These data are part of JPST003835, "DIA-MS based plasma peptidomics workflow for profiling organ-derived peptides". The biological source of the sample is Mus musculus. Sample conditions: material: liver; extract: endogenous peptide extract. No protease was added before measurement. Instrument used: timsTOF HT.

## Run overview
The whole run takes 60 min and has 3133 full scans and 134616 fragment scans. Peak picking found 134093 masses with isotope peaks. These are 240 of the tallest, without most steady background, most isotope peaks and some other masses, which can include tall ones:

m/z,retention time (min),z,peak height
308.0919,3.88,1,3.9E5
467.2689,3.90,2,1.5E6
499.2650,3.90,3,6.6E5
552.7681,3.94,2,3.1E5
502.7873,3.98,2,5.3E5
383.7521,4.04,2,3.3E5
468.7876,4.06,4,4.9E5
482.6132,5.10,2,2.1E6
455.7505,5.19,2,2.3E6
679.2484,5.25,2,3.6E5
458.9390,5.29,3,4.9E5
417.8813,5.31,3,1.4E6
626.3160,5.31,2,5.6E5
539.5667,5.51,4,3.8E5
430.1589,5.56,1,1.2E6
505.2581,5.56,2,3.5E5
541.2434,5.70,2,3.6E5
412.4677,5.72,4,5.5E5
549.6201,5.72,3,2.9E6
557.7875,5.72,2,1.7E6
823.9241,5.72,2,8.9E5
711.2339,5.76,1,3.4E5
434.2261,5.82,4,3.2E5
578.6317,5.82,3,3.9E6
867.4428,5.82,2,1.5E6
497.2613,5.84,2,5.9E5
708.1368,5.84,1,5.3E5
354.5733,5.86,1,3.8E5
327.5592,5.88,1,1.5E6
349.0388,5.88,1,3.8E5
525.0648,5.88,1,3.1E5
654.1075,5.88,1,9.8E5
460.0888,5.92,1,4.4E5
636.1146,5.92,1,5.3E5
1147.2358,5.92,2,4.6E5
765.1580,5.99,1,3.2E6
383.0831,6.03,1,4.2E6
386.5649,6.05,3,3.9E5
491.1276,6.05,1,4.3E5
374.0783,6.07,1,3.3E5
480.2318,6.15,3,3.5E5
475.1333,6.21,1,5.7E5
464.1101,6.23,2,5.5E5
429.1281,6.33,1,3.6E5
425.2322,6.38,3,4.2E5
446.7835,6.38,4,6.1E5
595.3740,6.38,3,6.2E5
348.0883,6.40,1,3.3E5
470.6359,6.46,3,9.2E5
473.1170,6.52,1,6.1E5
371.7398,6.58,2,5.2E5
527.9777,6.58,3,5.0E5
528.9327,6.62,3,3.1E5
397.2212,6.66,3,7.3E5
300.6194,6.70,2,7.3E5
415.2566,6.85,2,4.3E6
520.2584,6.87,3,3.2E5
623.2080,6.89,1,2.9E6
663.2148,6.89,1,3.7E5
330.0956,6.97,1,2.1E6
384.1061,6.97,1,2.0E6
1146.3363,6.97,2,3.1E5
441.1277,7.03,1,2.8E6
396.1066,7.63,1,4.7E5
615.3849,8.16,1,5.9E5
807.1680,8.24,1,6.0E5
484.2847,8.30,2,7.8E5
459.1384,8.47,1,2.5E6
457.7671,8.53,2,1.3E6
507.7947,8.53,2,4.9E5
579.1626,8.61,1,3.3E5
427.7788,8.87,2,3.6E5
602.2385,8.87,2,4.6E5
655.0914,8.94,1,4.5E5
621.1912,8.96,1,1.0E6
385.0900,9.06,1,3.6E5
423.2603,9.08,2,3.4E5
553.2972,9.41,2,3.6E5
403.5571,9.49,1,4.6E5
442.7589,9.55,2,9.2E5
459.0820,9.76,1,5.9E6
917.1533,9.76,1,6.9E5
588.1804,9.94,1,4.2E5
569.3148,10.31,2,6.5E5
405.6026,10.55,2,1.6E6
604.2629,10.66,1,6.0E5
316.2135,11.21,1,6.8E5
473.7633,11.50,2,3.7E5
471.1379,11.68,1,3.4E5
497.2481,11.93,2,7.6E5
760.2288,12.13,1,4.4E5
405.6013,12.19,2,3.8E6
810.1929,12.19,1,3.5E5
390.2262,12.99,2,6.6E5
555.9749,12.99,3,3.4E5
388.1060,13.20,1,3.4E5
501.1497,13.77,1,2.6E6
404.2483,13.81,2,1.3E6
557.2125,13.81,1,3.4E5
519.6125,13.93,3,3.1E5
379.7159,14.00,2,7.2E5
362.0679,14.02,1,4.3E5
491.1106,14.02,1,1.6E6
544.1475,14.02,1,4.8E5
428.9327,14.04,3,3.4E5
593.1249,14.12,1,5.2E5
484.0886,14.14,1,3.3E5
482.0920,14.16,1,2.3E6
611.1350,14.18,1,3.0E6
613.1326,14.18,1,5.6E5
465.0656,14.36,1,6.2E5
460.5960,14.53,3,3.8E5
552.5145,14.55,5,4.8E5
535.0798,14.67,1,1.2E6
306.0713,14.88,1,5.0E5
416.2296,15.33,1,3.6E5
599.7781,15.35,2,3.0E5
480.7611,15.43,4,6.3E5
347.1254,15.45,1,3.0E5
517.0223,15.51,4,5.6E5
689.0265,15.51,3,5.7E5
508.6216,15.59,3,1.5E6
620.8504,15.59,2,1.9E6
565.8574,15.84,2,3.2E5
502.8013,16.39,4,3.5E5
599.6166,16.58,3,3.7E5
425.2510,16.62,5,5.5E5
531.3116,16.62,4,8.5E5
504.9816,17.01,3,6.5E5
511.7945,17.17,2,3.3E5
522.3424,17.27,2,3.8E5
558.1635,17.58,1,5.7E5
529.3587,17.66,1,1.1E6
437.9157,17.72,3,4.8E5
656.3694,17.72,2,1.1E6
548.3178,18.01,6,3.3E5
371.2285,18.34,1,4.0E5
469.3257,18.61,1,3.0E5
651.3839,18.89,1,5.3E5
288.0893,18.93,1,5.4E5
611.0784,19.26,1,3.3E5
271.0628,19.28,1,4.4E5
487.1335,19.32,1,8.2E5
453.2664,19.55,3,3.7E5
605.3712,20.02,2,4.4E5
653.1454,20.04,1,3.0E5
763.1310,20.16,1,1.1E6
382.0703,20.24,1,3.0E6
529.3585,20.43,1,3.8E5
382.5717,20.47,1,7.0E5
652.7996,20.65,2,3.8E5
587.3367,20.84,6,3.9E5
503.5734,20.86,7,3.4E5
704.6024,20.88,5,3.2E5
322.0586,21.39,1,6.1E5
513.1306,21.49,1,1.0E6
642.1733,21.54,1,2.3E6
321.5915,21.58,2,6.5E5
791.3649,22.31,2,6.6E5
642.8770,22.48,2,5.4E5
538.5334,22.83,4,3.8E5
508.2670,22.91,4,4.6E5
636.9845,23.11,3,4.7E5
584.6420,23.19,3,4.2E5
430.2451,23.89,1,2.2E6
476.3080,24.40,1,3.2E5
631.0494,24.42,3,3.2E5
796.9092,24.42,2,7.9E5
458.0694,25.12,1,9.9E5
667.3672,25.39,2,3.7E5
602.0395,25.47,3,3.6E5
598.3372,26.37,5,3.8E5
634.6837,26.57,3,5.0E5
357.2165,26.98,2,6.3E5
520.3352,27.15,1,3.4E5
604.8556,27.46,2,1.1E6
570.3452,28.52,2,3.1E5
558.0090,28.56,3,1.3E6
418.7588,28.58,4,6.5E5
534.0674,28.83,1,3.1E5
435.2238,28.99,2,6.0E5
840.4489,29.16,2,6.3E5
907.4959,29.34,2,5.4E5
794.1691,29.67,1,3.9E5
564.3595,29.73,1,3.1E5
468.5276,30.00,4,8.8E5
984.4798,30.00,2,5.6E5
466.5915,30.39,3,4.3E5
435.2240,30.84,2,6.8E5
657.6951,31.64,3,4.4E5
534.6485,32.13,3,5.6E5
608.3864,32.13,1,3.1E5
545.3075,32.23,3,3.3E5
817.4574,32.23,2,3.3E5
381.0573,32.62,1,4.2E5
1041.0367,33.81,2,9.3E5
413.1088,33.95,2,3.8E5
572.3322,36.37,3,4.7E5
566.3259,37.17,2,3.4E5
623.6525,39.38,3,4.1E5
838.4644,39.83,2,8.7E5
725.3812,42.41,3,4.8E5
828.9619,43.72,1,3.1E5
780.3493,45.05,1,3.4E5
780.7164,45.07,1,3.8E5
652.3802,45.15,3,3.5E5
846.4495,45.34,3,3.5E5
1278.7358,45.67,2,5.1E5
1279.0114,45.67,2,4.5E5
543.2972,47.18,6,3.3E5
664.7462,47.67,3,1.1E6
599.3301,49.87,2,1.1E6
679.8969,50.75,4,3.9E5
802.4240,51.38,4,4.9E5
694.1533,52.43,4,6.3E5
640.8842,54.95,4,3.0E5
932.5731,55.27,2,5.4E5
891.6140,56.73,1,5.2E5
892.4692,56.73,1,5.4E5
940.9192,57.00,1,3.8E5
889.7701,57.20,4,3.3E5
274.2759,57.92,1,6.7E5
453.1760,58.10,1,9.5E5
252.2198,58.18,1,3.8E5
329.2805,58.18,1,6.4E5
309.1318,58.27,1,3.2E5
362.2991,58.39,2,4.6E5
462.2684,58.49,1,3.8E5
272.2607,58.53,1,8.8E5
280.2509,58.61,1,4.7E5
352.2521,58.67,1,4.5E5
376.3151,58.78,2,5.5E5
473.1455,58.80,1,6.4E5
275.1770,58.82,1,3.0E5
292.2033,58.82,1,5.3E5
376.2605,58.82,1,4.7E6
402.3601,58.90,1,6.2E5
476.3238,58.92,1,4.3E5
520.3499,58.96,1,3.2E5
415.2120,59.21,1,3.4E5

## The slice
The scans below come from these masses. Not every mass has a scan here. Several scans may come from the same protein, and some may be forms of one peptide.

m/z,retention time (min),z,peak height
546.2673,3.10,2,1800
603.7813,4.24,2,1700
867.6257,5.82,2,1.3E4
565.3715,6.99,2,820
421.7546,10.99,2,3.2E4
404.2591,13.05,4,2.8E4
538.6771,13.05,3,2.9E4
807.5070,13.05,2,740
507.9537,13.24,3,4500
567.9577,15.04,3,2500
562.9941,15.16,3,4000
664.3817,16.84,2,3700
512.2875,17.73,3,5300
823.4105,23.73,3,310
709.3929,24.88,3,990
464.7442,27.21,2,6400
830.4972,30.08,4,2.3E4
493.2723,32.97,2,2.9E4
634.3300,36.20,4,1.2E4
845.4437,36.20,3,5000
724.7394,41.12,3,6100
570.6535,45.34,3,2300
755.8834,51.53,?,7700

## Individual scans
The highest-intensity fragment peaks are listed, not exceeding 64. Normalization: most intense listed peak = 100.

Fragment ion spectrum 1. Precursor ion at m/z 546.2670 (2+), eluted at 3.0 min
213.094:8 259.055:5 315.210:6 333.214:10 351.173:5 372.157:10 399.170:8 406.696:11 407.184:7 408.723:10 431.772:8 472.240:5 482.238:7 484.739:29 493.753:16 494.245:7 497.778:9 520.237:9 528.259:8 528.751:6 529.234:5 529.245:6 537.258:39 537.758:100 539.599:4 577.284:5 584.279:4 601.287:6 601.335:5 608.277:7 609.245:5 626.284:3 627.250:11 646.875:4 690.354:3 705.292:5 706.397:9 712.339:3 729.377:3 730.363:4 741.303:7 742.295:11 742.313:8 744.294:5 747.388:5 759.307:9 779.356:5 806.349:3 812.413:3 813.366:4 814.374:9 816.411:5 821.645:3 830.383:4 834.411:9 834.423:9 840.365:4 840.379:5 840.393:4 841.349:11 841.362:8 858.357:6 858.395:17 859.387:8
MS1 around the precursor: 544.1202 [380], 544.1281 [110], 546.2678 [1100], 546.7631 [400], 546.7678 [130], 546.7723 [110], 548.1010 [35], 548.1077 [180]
Potential peptides:
* QEEKEDVKS: 99%
Source protein: ATP synthase peripheral stalk subunit d, mitochondrial (Atp5pd, Q9DCX2)
Peak labels: 333.214 y(3), 472.240 internal-KEDV, 482.238 y(8)^2, 484.739 b(8)-18^2, 537.258 precursor-18^2, 537.758 precursor-17^2, 577.284 y(5), 626.284 b(5)-18, 741.303 b(6)-18, 742.295 b(6)-17, 816.411 y(7)-18, 834.423 y(7), 840.379 b(7)-18, 841.362 b(7)-17, 858.395 b(7)

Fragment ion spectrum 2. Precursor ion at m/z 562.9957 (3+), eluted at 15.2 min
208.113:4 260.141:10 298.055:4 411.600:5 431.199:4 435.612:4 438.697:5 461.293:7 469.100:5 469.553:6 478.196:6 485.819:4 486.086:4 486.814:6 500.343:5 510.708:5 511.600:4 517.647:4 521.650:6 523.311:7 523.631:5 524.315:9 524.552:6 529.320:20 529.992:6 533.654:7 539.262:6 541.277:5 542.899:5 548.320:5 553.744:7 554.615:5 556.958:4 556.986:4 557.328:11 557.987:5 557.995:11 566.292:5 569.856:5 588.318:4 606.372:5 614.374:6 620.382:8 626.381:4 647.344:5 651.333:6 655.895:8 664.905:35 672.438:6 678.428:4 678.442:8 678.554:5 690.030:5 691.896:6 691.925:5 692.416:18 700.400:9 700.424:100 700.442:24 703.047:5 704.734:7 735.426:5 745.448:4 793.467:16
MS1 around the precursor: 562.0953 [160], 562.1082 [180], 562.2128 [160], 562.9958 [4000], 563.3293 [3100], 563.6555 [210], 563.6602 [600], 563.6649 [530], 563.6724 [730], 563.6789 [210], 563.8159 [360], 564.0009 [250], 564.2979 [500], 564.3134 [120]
Potential peptides:
* TWATKELRKLKNQA: 99%
Source protein: Importin subunit beta-1 (Kpnb1, P70168)
Peak labels: 260.141 a(2), 485.819 y(8)^2, 556.986 precursor-18^3, 557.328 precursor-17^3, 588.318 b(5), 614.374 b(10)^2, 655.895 y(11)-18^2, 664.905 y(11)^2, 678.428 b(11)^2, 691.896 y(12)-17^2, 700.424 y(12)^2, 735.426 b(12)^2, 793.467 y(13)^2

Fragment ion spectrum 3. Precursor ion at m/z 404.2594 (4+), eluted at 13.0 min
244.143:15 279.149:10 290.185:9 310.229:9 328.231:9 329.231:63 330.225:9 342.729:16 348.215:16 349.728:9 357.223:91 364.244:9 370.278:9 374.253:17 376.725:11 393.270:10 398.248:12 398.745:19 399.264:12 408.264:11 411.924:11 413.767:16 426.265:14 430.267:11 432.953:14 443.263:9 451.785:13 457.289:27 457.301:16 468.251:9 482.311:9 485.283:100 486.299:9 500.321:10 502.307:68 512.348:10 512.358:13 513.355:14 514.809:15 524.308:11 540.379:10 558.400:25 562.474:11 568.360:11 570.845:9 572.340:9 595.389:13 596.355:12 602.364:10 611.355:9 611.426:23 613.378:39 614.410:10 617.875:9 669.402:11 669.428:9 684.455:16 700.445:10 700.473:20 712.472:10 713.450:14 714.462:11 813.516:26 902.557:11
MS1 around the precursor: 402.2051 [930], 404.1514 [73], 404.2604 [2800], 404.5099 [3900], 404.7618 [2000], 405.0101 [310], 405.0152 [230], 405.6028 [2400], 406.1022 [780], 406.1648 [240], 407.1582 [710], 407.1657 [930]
Potential peptides:
* RSLQKVTTAAKKLVA: 99%
Source protein: Peroxisomal 2,4-dienoyl-CoA reductase [(3E)-enoyl-CoA-producing] (Decr2, Q9WV68)
Peak labels: 244.143 b(2), 329.231 a(3), 348.215 b(6)-17^2, 357.223 b(3), 398.248 b(7)-18^2, 398.745 b(7)-17^2, 430.267 internal-KVTT, 451.785 y(9)^2, 457.289 a(4), 468.251 b(4)-17, 485.283 b(4), 558.400 y(5), 596.355 b(5)-17, 613.378 b(5), 700.473 y(7), 713.450 b(13)^2, 902.557 y(9)

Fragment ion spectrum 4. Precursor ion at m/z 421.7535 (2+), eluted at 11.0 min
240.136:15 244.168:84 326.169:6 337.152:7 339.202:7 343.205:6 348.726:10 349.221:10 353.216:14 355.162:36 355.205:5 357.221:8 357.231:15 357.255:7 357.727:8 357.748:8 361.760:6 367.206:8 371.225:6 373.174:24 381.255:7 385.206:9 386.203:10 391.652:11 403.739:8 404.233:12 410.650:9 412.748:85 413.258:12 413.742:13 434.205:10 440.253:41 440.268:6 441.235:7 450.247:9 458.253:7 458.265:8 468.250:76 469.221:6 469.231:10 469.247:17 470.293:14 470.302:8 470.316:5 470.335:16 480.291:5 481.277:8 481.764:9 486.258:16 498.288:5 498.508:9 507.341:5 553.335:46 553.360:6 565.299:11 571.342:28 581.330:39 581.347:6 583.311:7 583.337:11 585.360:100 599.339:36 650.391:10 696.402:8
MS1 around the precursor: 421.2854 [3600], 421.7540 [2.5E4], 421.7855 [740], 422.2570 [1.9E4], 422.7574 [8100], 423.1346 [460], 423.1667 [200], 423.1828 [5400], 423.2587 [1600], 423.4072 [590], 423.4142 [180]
Potential peptides:
* EKDLIPK: 90%
Peak labels: 240.136 b(2)-18, 244.168 y(2), 355.162 b(3)-18, 357.231 y(6)^2, 357.255 y(3), 373.174 b(3), 412.748 precursor-18^2, 458.265 a(4), 468.250 b(4)-18, 469.231 b(4)-17, 470.302 internal-KDLI, 470.335 y(4), 486.258 b(4), 581.330 b(5)-18, 585.360 y(5), 599.339 b(5), 696.402 b(6)

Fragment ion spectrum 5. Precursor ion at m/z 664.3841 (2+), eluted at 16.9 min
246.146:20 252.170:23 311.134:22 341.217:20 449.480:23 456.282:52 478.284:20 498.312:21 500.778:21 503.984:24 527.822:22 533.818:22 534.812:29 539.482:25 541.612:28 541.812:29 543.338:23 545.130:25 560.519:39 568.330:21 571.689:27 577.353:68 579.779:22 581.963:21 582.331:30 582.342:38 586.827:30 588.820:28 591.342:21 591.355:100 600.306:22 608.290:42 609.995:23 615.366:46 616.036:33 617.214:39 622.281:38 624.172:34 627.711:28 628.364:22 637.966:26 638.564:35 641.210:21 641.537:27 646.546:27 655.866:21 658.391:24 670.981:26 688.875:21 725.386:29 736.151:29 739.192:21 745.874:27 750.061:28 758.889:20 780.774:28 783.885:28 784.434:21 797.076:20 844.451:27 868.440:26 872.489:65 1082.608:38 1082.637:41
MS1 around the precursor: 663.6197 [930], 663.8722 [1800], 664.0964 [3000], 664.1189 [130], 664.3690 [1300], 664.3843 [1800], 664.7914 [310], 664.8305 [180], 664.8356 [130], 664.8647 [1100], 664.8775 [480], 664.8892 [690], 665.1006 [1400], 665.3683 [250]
Potential peptides:
* KTADAKASVPLVQ: 60%
* something unlisted: 40%
Source protein: Pyridoxal phosphate homeostasis protein (Plpbp, Q9Z2Y8), if the peptide is right
Peak labels: 246.146 y(2), 341.217 y(3)-18, 456.282 y(4), 541.812 b(11)^2, 582.342 b(12)-18^2, 591.342 b(12)^2, 655.866 precursor-17^2, 872.489 b(9), 1082.608 b(11)

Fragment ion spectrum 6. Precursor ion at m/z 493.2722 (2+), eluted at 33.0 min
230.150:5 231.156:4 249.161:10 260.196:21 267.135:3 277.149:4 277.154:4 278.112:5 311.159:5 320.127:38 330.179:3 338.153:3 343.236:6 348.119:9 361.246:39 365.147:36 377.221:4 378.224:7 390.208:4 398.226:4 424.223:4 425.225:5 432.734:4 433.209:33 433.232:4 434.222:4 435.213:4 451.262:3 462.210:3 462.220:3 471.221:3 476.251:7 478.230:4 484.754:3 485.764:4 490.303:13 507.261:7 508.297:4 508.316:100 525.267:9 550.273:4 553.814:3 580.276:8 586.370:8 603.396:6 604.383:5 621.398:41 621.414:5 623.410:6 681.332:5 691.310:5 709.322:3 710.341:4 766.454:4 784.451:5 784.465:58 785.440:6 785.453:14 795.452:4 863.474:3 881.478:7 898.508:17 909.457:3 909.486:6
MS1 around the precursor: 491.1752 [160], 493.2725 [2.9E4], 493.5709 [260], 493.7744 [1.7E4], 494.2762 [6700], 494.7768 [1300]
Potential peptides:
* SNYLFTKL: 99%
Source protein: Endothelial PAS domain-containing protein 1 (Epas1, P97481)
Peak labels: 230.150 internal-TK, 249.161 internal-YL-28, 260.196 y(2), 277.154 internal-YL, 278.112 internal-NY, 343.236 y(3)-18, 348.119 b(3)-17, 361.246 y(3), 365.147 b(3), 377.221 internal-FTK, 424.223 internal-YLF, 478.230 b(4), 484.754 precursor-17^2, 490.303 y(4)-18, 508.316 y(4), 603.396 y(5)-18, 621.398 y(5), 709.322 b(6)-17, 766.454 y(6)-18, 784.465 y(6), 881.478 y(7)-17, 898.508 y(7)

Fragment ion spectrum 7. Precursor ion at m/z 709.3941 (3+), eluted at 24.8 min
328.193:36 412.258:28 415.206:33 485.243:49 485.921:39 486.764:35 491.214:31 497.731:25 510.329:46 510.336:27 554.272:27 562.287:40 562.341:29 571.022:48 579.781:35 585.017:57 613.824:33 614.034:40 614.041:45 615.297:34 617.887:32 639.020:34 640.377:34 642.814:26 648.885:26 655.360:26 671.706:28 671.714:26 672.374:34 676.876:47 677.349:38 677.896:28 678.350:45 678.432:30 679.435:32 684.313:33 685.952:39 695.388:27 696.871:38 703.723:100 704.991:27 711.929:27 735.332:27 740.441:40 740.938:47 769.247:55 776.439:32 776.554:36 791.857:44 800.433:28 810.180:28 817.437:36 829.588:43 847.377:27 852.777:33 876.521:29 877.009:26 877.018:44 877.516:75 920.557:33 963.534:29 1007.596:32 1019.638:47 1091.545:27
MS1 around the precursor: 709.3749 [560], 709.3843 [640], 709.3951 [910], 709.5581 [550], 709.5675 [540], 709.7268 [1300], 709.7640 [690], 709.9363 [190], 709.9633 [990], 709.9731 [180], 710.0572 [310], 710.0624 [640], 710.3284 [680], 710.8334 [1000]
Potential peptides:
* (+42.01)-ASSSGSKAEFIVGGKYKLVR: 90%
Source protein: Casein kinase I isoform alpha (Csnk1a1, Q8BK63)
Peak labels: 497.731 b(10)^2, 510.329 y(9)^2, 554.272 b(11)^2, 671.714 y(19)^3, 678.432 y(5), 703.723 precursor-17^3, 740.441 y(13)^2, 740.938 y(13)^2+i, 847.377 b(9), 876.521 y(16)^2, 877.018 y(16)^2+i, 877.516 y(16)^2+2i, 920.557 y(8), 963.534 y(18)^2, 1019.638 y(9)

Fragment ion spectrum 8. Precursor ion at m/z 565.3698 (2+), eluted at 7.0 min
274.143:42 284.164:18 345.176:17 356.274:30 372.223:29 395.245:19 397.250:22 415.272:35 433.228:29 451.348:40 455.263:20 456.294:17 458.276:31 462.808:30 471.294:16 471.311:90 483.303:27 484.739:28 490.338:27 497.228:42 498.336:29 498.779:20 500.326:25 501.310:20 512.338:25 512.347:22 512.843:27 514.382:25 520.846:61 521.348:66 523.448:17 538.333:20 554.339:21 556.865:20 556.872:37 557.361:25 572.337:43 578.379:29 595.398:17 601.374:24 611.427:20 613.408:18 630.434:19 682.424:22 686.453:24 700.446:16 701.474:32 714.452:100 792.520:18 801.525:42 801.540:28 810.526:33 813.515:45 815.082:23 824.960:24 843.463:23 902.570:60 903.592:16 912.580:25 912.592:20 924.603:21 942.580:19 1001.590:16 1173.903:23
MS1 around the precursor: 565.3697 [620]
Potential peptides:
* KVTTAAKKLVA: 99%
Source protein: Peroxisomal 2,4-dienoyl-CoA reductase [(3E)-enoyl-CoA-producing] (Decr2, Q9WV68)
Peak labels: 274.143 internal-TTA, 345.176 internal-TTAA, 372.223 internal-TAAK, 471.311 b(9)^2, 501.310 b(5), 512.338 b(10)-17^2, 512.843 b(10)-17^2+i, 520.846 b(10)^2, 521.348 b(10)^2+i, 554.339 b(6)-18, 556.865 precursor-17^2, 572.337 b(6), 682.424 b(7)-18, 700.446 b(7), 801.525 y(8), 810.526 b(8)-18, 902.570 y(9), 924.603 b(9)-17

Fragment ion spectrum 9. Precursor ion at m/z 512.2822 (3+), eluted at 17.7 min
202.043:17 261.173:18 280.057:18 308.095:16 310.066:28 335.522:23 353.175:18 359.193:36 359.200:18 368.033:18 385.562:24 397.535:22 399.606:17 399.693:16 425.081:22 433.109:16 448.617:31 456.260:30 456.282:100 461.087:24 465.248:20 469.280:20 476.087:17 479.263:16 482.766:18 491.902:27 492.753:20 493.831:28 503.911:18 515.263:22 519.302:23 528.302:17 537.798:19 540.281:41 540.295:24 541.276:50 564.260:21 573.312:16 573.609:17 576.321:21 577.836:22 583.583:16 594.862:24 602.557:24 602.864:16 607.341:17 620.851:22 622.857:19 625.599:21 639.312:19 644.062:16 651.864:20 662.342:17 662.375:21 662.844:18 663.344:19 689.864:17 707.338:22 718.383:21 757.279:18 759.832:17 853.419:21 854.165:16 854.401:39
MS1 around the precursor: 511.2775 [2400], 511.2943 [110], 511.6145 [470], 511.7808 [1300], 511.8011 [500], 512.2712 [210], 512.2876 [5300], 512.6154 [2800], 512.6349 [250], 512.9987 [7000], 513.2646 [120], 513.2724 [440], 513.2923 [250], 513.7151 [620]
Potential peptides:
* VLKDPKFFSNPKD: 90%
Source protein: Cytochrome P450 2A5 (Cyp2a5, P20852) (or a close relative)
Peak labels: 359.193 y(3), 456.282 b(4), 540.281 y(9)^2, 707.338 y(6), 718.383 y(12)^2, 854.401 y(7)

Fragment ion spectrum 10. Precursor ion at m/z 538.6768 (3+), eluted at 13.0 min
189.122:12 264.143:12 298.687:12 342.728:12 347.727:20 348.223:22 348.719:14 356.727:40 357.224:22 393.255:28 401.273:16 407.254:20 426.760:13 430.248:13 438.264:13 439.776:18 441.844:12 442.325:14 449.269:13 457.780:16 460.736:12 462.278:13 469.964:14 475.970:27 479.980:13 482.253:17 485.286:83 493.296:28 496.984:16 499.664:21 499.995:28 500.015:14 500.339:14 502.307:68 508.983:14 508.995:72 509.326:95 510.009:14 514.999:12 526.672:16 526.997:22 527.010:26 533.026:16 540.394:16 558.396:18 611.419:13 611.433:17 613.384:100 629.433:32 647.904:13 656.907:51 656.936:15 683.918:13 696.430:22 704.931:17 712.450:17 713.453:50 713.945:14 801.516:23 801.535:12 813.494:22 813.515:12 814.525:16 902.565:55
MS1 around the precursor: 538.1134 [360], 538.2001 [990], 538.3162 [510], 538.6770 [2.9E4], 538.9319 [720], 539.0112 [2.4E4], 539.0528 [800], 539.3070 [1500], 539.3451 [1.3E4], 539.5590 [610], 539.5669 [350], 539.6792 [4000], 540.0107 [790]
The same neutral mass as scan 3, at another charge and at about the same time. The peaks in common include that scan's b(3), b(4), b(5), b(13)^2, y(5) and y(9).
Potential peptides:
* RSLQKVTTAAKKLVA: 99%
Source protein: Peroxisomal 2,4-dienoyl-CoA reductase [(3E)-enoyl-CoA-producing] (Decr2, Q9WV68)
Peak labels: 189.122 y(2), 347.727 b(6)-18^2, 356.727 b(6)^2, 357.224 b(3), 407.254 b(7)^2, 449.269 b(8)-17^2, 457.780 b(8)^2, 485.286 b(4), 493.296 b(9)^2, 558.396 y(5), 613.384 b(5), 629.433 y(6), 647.904 b(12)-18^2, 656.907 b(12)^2, 704.931 b(13)-17^2, 712.450 b(6), 713.453 b(13)^2, 801.516 y(8), 813.494 b(7), 902.565 y(9)

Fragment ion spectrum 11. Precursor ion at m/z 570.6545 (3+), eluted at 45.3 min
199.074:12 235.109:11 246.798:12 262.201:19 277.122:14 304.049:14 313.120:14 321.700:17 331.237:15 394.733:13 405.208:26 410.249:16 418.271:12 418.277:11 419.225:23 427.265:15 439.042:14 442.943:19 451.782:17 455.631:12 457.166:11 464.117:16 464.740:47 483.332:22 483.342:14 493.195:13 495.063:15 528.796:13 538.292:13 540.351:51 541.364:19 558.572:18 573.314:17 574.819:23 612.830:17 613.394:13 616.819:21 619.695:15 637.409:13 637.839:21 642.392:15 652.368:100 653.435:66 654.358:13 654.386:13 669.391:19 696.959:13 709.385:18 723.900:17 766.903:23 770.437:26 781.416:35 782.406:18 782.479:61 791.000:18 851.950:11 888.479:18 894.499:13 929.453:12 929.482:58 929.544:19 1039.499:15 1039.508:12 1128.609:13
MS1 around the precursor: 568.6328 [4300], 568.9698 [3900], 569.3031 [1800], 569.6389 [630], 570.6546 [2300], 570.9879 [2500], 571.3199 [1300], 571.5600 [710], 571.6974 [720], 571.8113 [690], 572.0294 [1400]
Potential peptides:
* GIKQLLEFESFSAKL: 99%
Source protein: Peroxisomal 2,4-dienoyl-CoA reductase [(3E)-enoyl-CoA-producing] (Decr2, Q9WV68)
Peak labels: 331.237 y(3), 418.271 y(4), 427.265 b(4), 464.740 y(8)^2, 483.332 internal-IKQL, 493.195 internal-EFES, 540.351 b(5), 573.314 b(10)^2, 637.839 b(11)-18^2, 652.368 y(6), 653.435 b(6), 770.437 y(13)^2, 781.416 y(7), 782.479 b(7), 929.544 b(8), 1039.508 y(9)-18, 1128.609 b(10)-17

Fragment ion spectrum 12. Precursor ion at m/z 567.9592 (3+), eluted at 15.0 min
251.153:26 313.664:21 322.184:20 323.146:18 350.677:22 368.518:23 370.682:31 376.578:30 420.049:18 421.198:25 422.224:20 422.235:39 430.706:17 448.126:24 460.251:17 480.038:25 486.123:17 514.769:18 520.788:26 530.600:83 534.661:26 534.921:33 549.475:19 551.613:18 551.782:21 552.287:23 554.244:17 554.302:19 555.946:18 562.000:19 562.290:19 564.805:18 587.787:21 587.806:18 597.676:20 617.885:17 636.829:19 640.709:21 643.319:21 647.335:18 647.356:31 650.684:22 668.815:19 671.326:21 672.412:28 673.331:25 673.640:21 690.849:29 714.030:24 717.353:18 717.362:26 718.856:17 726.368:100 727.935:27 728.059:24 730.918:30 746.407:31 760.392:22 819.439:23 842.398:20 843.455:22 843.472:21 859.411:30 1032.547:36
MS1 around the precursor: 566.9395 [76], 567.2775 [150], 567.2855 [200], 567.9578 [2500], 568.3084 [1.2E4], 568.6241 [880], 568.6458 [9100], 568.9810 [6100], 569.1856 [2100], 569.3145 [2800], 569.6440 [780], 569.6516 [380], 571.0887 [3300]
Potential peptides:
* LHAPDHSTPVEETLR: 90%
Source protein: Aflatoxin B1 aldehyde reductase member 2 (Akr7a2, Q8CG76)
Peak labels: 251.153 b(2), 322.184 b(3), 370.682 b(7)-18^2, 421.198 b(8)-18^2, 422.235 y(7)^2, 562.290 precursor-17^3, 647.335 y(5), 671.326 b(6), 690.849 y(12)^2, 717.353 y(13)-18^2, 726.368 y(13)^2, 746.407 y(6), 843.455 y(7), 859.411 b(8)

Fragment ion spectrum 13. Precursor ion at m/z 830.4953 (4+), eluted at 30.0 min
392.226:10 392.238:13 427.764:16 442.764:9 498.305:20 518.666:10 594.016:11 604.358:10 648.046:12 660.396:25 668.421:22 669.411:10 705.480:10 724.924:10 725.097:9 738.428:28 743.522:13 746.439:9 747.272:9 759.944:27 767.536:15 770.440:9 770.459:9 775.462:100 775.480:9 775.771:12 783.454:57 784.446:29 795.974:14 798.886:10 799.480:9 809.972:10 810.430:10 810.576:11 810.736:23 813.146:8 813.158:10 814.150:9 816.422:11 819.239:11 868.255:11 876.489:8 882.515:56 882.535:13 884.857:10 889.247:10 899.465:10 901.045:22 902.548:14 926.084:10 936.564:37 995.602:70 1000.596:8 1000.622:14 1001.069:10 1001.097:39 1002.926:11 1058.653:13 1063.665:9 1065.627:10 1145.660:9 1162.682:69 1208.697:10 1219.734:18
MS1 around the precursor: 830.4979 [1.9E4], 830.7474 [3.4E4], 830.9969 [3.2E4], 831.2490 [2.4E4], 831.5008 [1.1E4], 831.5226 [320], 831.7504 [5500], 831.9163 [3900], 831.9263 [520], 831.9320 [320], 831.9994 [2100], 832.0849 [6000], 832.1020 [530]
Potential peptides: unidentified

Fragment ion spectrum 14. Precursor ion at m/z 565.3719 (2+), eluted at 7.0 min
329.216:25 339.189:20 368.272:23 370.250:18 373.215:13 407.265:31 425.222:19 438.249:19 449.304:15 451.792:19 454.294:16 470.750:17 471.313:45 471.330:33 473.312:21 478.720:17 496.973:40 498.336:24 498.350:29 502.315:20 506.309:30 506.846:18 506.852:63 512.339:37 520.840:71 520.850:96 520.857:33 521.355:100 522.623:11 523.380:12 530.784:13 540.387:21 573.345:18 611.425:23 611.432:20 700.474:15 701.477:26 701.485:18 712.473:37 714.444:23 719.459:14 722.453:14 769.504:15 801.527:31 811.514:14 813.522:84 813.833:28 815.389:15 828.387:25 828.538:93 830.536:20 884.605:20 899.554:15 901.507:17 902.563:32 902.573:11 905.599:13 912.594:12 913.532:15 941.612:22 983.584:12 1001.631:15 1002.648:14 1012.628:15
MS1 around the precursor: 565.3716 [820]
The same precursor as scan 8 and at about the same time. Recurring here: scan 8's b(9)^2, b(10)^2, y(8) and y(9).
Potential peptides:
* KVTTAAKKLVA: 99%
Source protein: Peroxisomal 2,4-dienoyl-CoA reductase [(3E)-enoyl-CoA-producing] (Decr2, Q9WV68)
Peak labels: 329.216 b(3), 451.792 y(9)^2, 471.313 b(9)^2, 512.339 b(10)-17^2, 520.840 b(10)^2, 700.474 y(7), 801.527 y(8), 811.514 b(8)-17, 828.538 b(8), 902.563 y(9), 941.612 b(9), 1001.631 y(10)

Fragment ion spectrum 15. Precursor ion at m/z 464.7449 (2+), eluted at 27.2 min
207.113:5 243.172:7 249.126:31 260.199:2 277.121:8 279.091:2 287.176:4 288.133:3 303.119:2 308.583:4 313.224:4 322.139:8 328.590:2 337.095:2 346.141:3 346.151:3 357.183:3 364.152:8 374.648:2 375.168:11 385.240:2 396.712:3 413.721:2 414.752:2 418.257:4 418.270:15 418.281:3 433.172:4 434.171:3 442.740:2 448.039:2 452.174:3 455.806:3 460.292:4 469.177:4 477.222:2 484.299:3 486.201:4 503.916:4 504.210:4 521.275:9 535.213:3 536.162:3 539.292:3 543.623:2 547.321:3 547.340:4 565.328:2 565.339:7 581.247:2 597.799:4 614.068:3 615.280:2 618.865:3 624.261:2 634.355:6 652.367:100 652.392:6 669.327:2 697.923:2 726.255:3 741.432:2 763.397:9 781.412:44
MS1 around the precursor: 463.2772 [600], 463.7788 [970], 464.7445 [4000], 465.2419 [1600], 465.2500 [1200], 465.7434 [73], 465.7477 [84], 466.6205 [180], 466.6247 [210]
Against scan 11, the neutral mass is about 781.47 Da lighter. Shared peaks include that scan's y(4), y(6) and y(7).
Potential peptides:
* FESFSAKL: 99%
Source protein: Peroxisomal 2,4-dienoyl-CoA reductase [(3E)-enoyl-CoA-producing] (Decr2, Q9WV68)
Peak labels: 243.172 y(2)-17, 249.126 a(2), 260.199 y(2), 277.121 b(2), 313.224 y(3)-18, 346.141 b(3)-18, 364.152 b(3), 418.270 y(4), 547.321 y(5)-18, 565.339 y(5), 634.355 y(6)-18, 652.367 y(6), 763.397 y(7)-18, 781.412 y(7)

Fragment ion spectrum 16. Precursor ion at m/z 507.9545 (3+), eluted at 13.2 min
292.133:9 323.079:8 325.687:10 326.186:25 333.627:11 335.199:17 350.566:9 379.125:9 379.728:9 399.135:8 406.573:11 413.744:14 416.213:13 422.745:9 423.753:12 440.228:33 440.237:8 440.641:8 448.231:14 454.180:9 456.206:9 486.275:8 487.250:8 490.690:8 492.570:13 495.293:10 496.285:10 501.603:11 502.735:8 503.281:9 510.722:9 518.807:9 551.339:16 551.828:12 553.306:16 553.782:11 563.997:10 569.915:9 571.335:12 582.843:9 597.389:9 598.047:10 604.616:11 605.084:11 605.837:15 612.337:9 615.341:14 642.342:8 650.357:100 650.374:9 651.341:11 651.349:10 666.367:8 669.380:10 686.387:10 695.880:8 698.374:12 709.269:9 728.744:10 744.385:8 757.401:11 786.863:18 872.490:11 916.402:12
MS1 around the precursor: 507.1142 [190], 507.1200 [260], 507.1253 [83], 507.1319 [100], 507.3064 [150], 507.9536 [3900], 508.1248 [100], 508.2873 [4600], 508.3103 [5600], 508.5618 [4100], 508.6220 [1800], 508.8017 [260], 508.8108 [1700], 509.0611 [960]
Potential peptides:
* KTADAKASVPLVQGH: 99%
Source protein: Pyridoxal phosphate homeostasis protein (Plpbp, Q9Z2Y8)
Peak labels: 325.687 y(6)^2, 416.213 b(4), 440.228 y(4), 487.250 b(5), 495.293 internal-PLVQG, 553.306 y(5), 582.843 b(12)-17^2, 615.341 b(6), 650.357 y(6), 686.387 b(7), 872.490 b(9)

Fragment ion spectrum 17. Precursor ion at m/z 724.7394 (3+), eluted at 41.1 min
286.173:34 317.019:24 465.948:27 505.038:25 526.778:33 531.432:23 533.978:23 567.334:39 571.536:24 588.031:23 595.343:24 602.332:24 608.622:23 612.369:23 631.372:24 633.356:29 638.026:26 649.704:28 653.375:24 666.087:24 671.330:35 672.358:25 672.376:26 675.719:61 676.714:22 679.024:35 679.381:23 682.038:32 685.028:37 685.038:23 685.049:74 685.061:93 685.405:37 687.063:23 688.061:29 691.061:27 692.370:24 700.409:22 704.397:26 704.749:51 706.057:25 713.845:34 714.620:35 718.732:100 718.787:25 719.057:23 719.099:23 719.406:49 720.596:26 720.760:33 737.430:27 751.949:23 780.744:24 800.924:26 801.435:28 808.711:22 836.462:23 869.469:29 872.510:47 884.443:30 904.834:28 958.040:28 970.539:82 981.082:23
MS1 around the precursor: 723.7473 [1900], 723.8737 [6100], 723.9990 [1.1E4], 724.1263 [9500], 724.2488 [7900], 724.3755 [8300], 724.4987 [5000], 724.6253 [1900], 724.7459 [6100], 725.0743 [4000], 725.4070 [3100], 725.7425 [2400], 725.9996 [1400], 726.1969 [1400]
Potential peptides:
* (+42.01)-ATVDLEKLRMSGAGKAIGVLT: 60%
* something unlisted: 40%
Source protein: ATP-dependent 6-phosphofructokinase, liver type (Pfkl, P12382), if the peptide is right
Peak labels: 286.173 a(3), 653.375 y(19)^3, 671.330 b(6), 672.358 b(12)^2, 718.732 precursor-18^3, 719.057 precursor-17^3, 872.510 y(17)^2, 970.539 b(19)^2

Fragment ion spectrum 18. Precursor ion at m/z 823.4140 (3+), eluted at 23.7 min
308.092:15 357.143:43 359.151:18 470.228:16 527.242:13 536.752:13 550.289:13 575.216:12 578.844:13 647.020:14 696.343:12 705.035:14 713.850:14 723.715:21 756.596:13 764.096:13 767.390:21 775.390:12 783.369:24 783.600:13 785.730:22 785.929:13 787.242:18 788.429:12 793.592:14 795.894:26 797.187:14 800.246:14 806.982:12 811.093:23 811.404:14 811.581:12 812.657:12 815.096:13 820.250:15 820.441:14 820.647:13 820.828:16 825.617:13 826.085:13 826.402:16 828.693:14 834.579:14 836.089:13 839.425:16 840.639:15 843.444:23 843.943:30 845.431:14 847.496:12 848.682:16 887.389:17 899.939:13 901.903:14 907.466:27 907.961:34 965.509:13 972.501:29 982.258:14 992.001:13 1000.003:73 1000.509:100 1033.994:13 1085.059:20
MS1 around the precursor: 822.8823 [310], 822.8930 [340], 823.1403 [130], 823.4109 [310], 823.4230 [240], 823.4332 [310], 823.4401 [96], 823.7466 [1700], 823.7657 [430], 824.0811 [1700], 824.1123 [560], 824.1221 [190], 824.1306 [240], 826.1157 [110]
Potential peptides:
* (+42.01)-AGEGLGQQGASATAAPETREHLFK: 90%
Source protein: Ras-related protein Rab-32 (Rab32, Q9CZE3)
Peak labels: 357.143 b(4), 470.228 b(5), 527.242 b(6), 723.715 y(21)^3, 783.369 b(8), 785.730 y(23)^3, 843.444 y(16)^2, 843.943 y(16)^2+i, 907.466 y(17)^2, 907.961 y(17)^2+i, 1000.003 y(19)^2, 1000.509 y(19)^2+i, 1085.059 y(21)^2

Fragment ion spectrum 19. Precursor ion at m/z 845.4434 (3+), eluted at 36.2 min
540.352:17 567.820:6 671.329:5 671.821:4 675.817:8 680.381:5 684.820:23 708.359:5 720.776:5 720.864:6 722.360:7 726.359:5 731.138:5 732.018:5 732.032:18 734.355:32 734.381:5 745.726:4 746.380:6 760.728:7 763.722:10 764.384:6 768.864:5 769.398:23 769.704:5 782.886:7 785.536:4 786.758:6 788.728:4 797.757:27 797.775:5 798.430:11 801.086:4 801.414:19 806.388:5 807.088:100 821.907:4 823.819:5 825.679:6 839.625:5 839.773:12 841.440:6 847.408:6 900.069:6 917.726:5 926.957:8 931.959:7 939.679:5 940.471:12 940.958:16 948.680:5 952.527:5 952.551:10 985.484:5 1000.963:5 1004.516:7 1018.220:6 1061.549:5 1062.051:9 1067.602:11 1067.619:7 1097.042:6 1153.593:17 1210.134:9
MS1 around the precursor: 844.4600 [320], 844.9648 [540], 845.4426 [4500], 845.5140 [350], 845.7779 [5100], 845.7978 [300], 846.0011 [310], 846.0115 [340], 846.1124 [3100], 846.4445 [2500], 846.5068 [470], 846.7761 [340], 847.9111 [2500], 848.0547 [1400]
Potential peptides:
* ALRNYEYYASHVPESVKNALIP: 90%
Source protein: 3'(2'),5'-bisphosphate nucleotidase 1 (Bpnt1, Q9Z0S1)
Peak labels: 675.817 b(11)-18^2, 684.820 b(11)^2, 732.032 y(19)^3, 734.355 b(12)^2, 782.886 b(13)^2, 839.773 precursor-17^3, 847.408 b(14)^2, 931.959 b(16)-17^2, 940.471 b(16)^2, 952.551 y(9)-18, 1004.516 b(17)^2, 1061.549 b(18)^2, 1062.051 b(18)^2+i, 1067.602 y(10), 1097.042 b(19)^2, 1153.593 b(20)^2, 1210.134 b(21)^2

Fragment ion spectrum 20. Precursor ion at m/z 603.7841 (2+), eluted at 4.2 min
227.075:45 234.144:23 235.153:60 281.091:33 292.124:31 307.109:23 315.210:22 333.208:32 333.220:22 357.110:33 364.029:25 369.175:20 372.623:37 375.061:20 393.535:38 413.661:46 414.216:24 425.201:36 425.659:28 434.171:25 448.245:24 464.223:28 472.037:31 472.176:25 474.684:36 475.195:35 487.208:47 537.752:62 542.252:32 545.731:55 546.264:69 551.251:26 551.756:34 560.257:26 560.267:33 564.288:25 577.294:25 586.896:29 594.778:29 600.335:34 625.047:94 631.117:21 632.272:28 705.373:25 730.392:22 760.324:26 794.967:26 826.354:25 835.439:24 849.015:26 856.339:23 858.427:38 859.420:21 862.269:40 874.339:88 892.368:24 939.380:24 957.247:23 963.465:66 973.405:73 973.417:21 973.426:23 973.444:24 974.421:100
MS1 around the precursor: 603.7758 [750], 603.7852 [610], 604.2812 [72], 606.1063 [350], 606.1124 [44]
Relative to scan 1, this peptide measures about 115.03 Da heavier. The peaks in common include that scan's y(3) and y(5). Moved by the same mass: that scan's b(7) to 973.417 (b(8) here).
Potential peptides:
* DQEEKEDVKS: 99%
Source protein: ATP synthase peripheral stalk subunit d, mitochondrial (Atp5pd, Q9DCX2)
Peak labels: 234.144 y(2), 333.208 y(3), 448.245 y(4), 487.208 b(8)^2, 537.752 y(9)-17^2, 542.252 b(9)-18^2, 546.264 y(9)^2, 551.251 b(9)^2, 551.756 b(9)^2+i, 560.257 y(5)-17, 577.294 y(5), 594.778 precursor-18^2, 705.373 y(6), 856.339 b(7)-18, 874.339 b(7), 963.465 y(8), 973.417 b(8)

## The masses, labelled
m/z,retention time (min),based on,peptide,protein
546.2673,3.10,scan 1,QEEKEDVKS,Atp5pd
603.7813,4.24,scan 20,DQEEKEDVKS,Atp5pd
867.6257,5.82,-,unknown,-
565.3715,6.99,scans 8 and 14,KVTTAAKKLVA,Decr2
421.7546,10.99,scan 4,EKDLIPK,-
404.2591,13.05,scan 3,RSLQKVTTAAKKLVA,Decr2
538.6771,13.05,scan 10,RSLQKVTTAAKKLVA,Decr2
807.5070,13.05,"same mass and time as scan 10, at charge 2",RSLQKVTTAAKKLVA,Decr2
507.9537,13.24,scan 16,KTADAKASVPLVQGH,Plpbp
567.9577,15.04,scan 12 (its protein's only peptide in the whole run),LHAPDHSTPVEETLR,Akr7a2 (rests on one peptide)
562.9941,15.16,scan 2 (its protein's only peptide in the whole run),TWATKELRKLKNQA,Kpnb1 (rests on one peptide)
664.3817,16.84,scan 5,KTADAKASVPLVQ (uncertain),"Plpbp, if the peptide is right"
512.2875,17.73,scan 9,VLKDPKFFSNPKD,Cyp2a5 (or a close relative)
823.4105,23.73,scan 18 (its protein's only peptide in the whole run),(+42.01)-AGEGLGQQGASATAAPETREHLFK,Rab32 (rests on one peptide)
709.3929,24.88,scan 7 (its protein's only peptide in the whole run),(+42.01)-ASSSGSKAEFIVGGKYKLVR,Csnk1a1 (rests on one peptide)
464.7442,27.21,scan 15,FESFSAKL,Decr2
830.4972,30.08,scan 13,unknown,-
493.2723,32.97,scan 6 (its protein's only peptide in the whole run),SNYLFTKL,Epas1 (rests on one peptide)
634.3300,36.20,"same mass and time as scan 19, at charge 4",ALRNYEYYASHVPESVKNALIP,Bpnt1
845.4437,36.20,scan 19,ALRNYEYYASHVPESVKNALIP,Bpnt1
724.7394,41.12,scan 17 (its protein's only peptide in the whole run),(+42.01)-ATVDLEKLRMSGAGKAIGVLT (uncertain),"Pfkl, if the peptide is right (rests on one peptide)"
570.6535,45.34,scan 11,GIKQLLEFESFSAKL,Decr2
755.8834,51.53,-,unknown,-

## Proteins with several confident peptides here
- Scans 1 and 20: 2 peptides of ATP synthase peripheral stalk subunit d, mitochondrial (Atp5pd, Q9DCX2). These scans cover residues 91-100 of its 161 residues.
- Scans 3, 8, 10, 11, 14 and 15: 4 peptides of Peroxisomal 2,4-dienoyl-CoA reductase [(3E)-enoyl-CoA-producing] (Decr2, Q9WV68). These scans cover residues 60-74 and 278-292 of its 292 residues.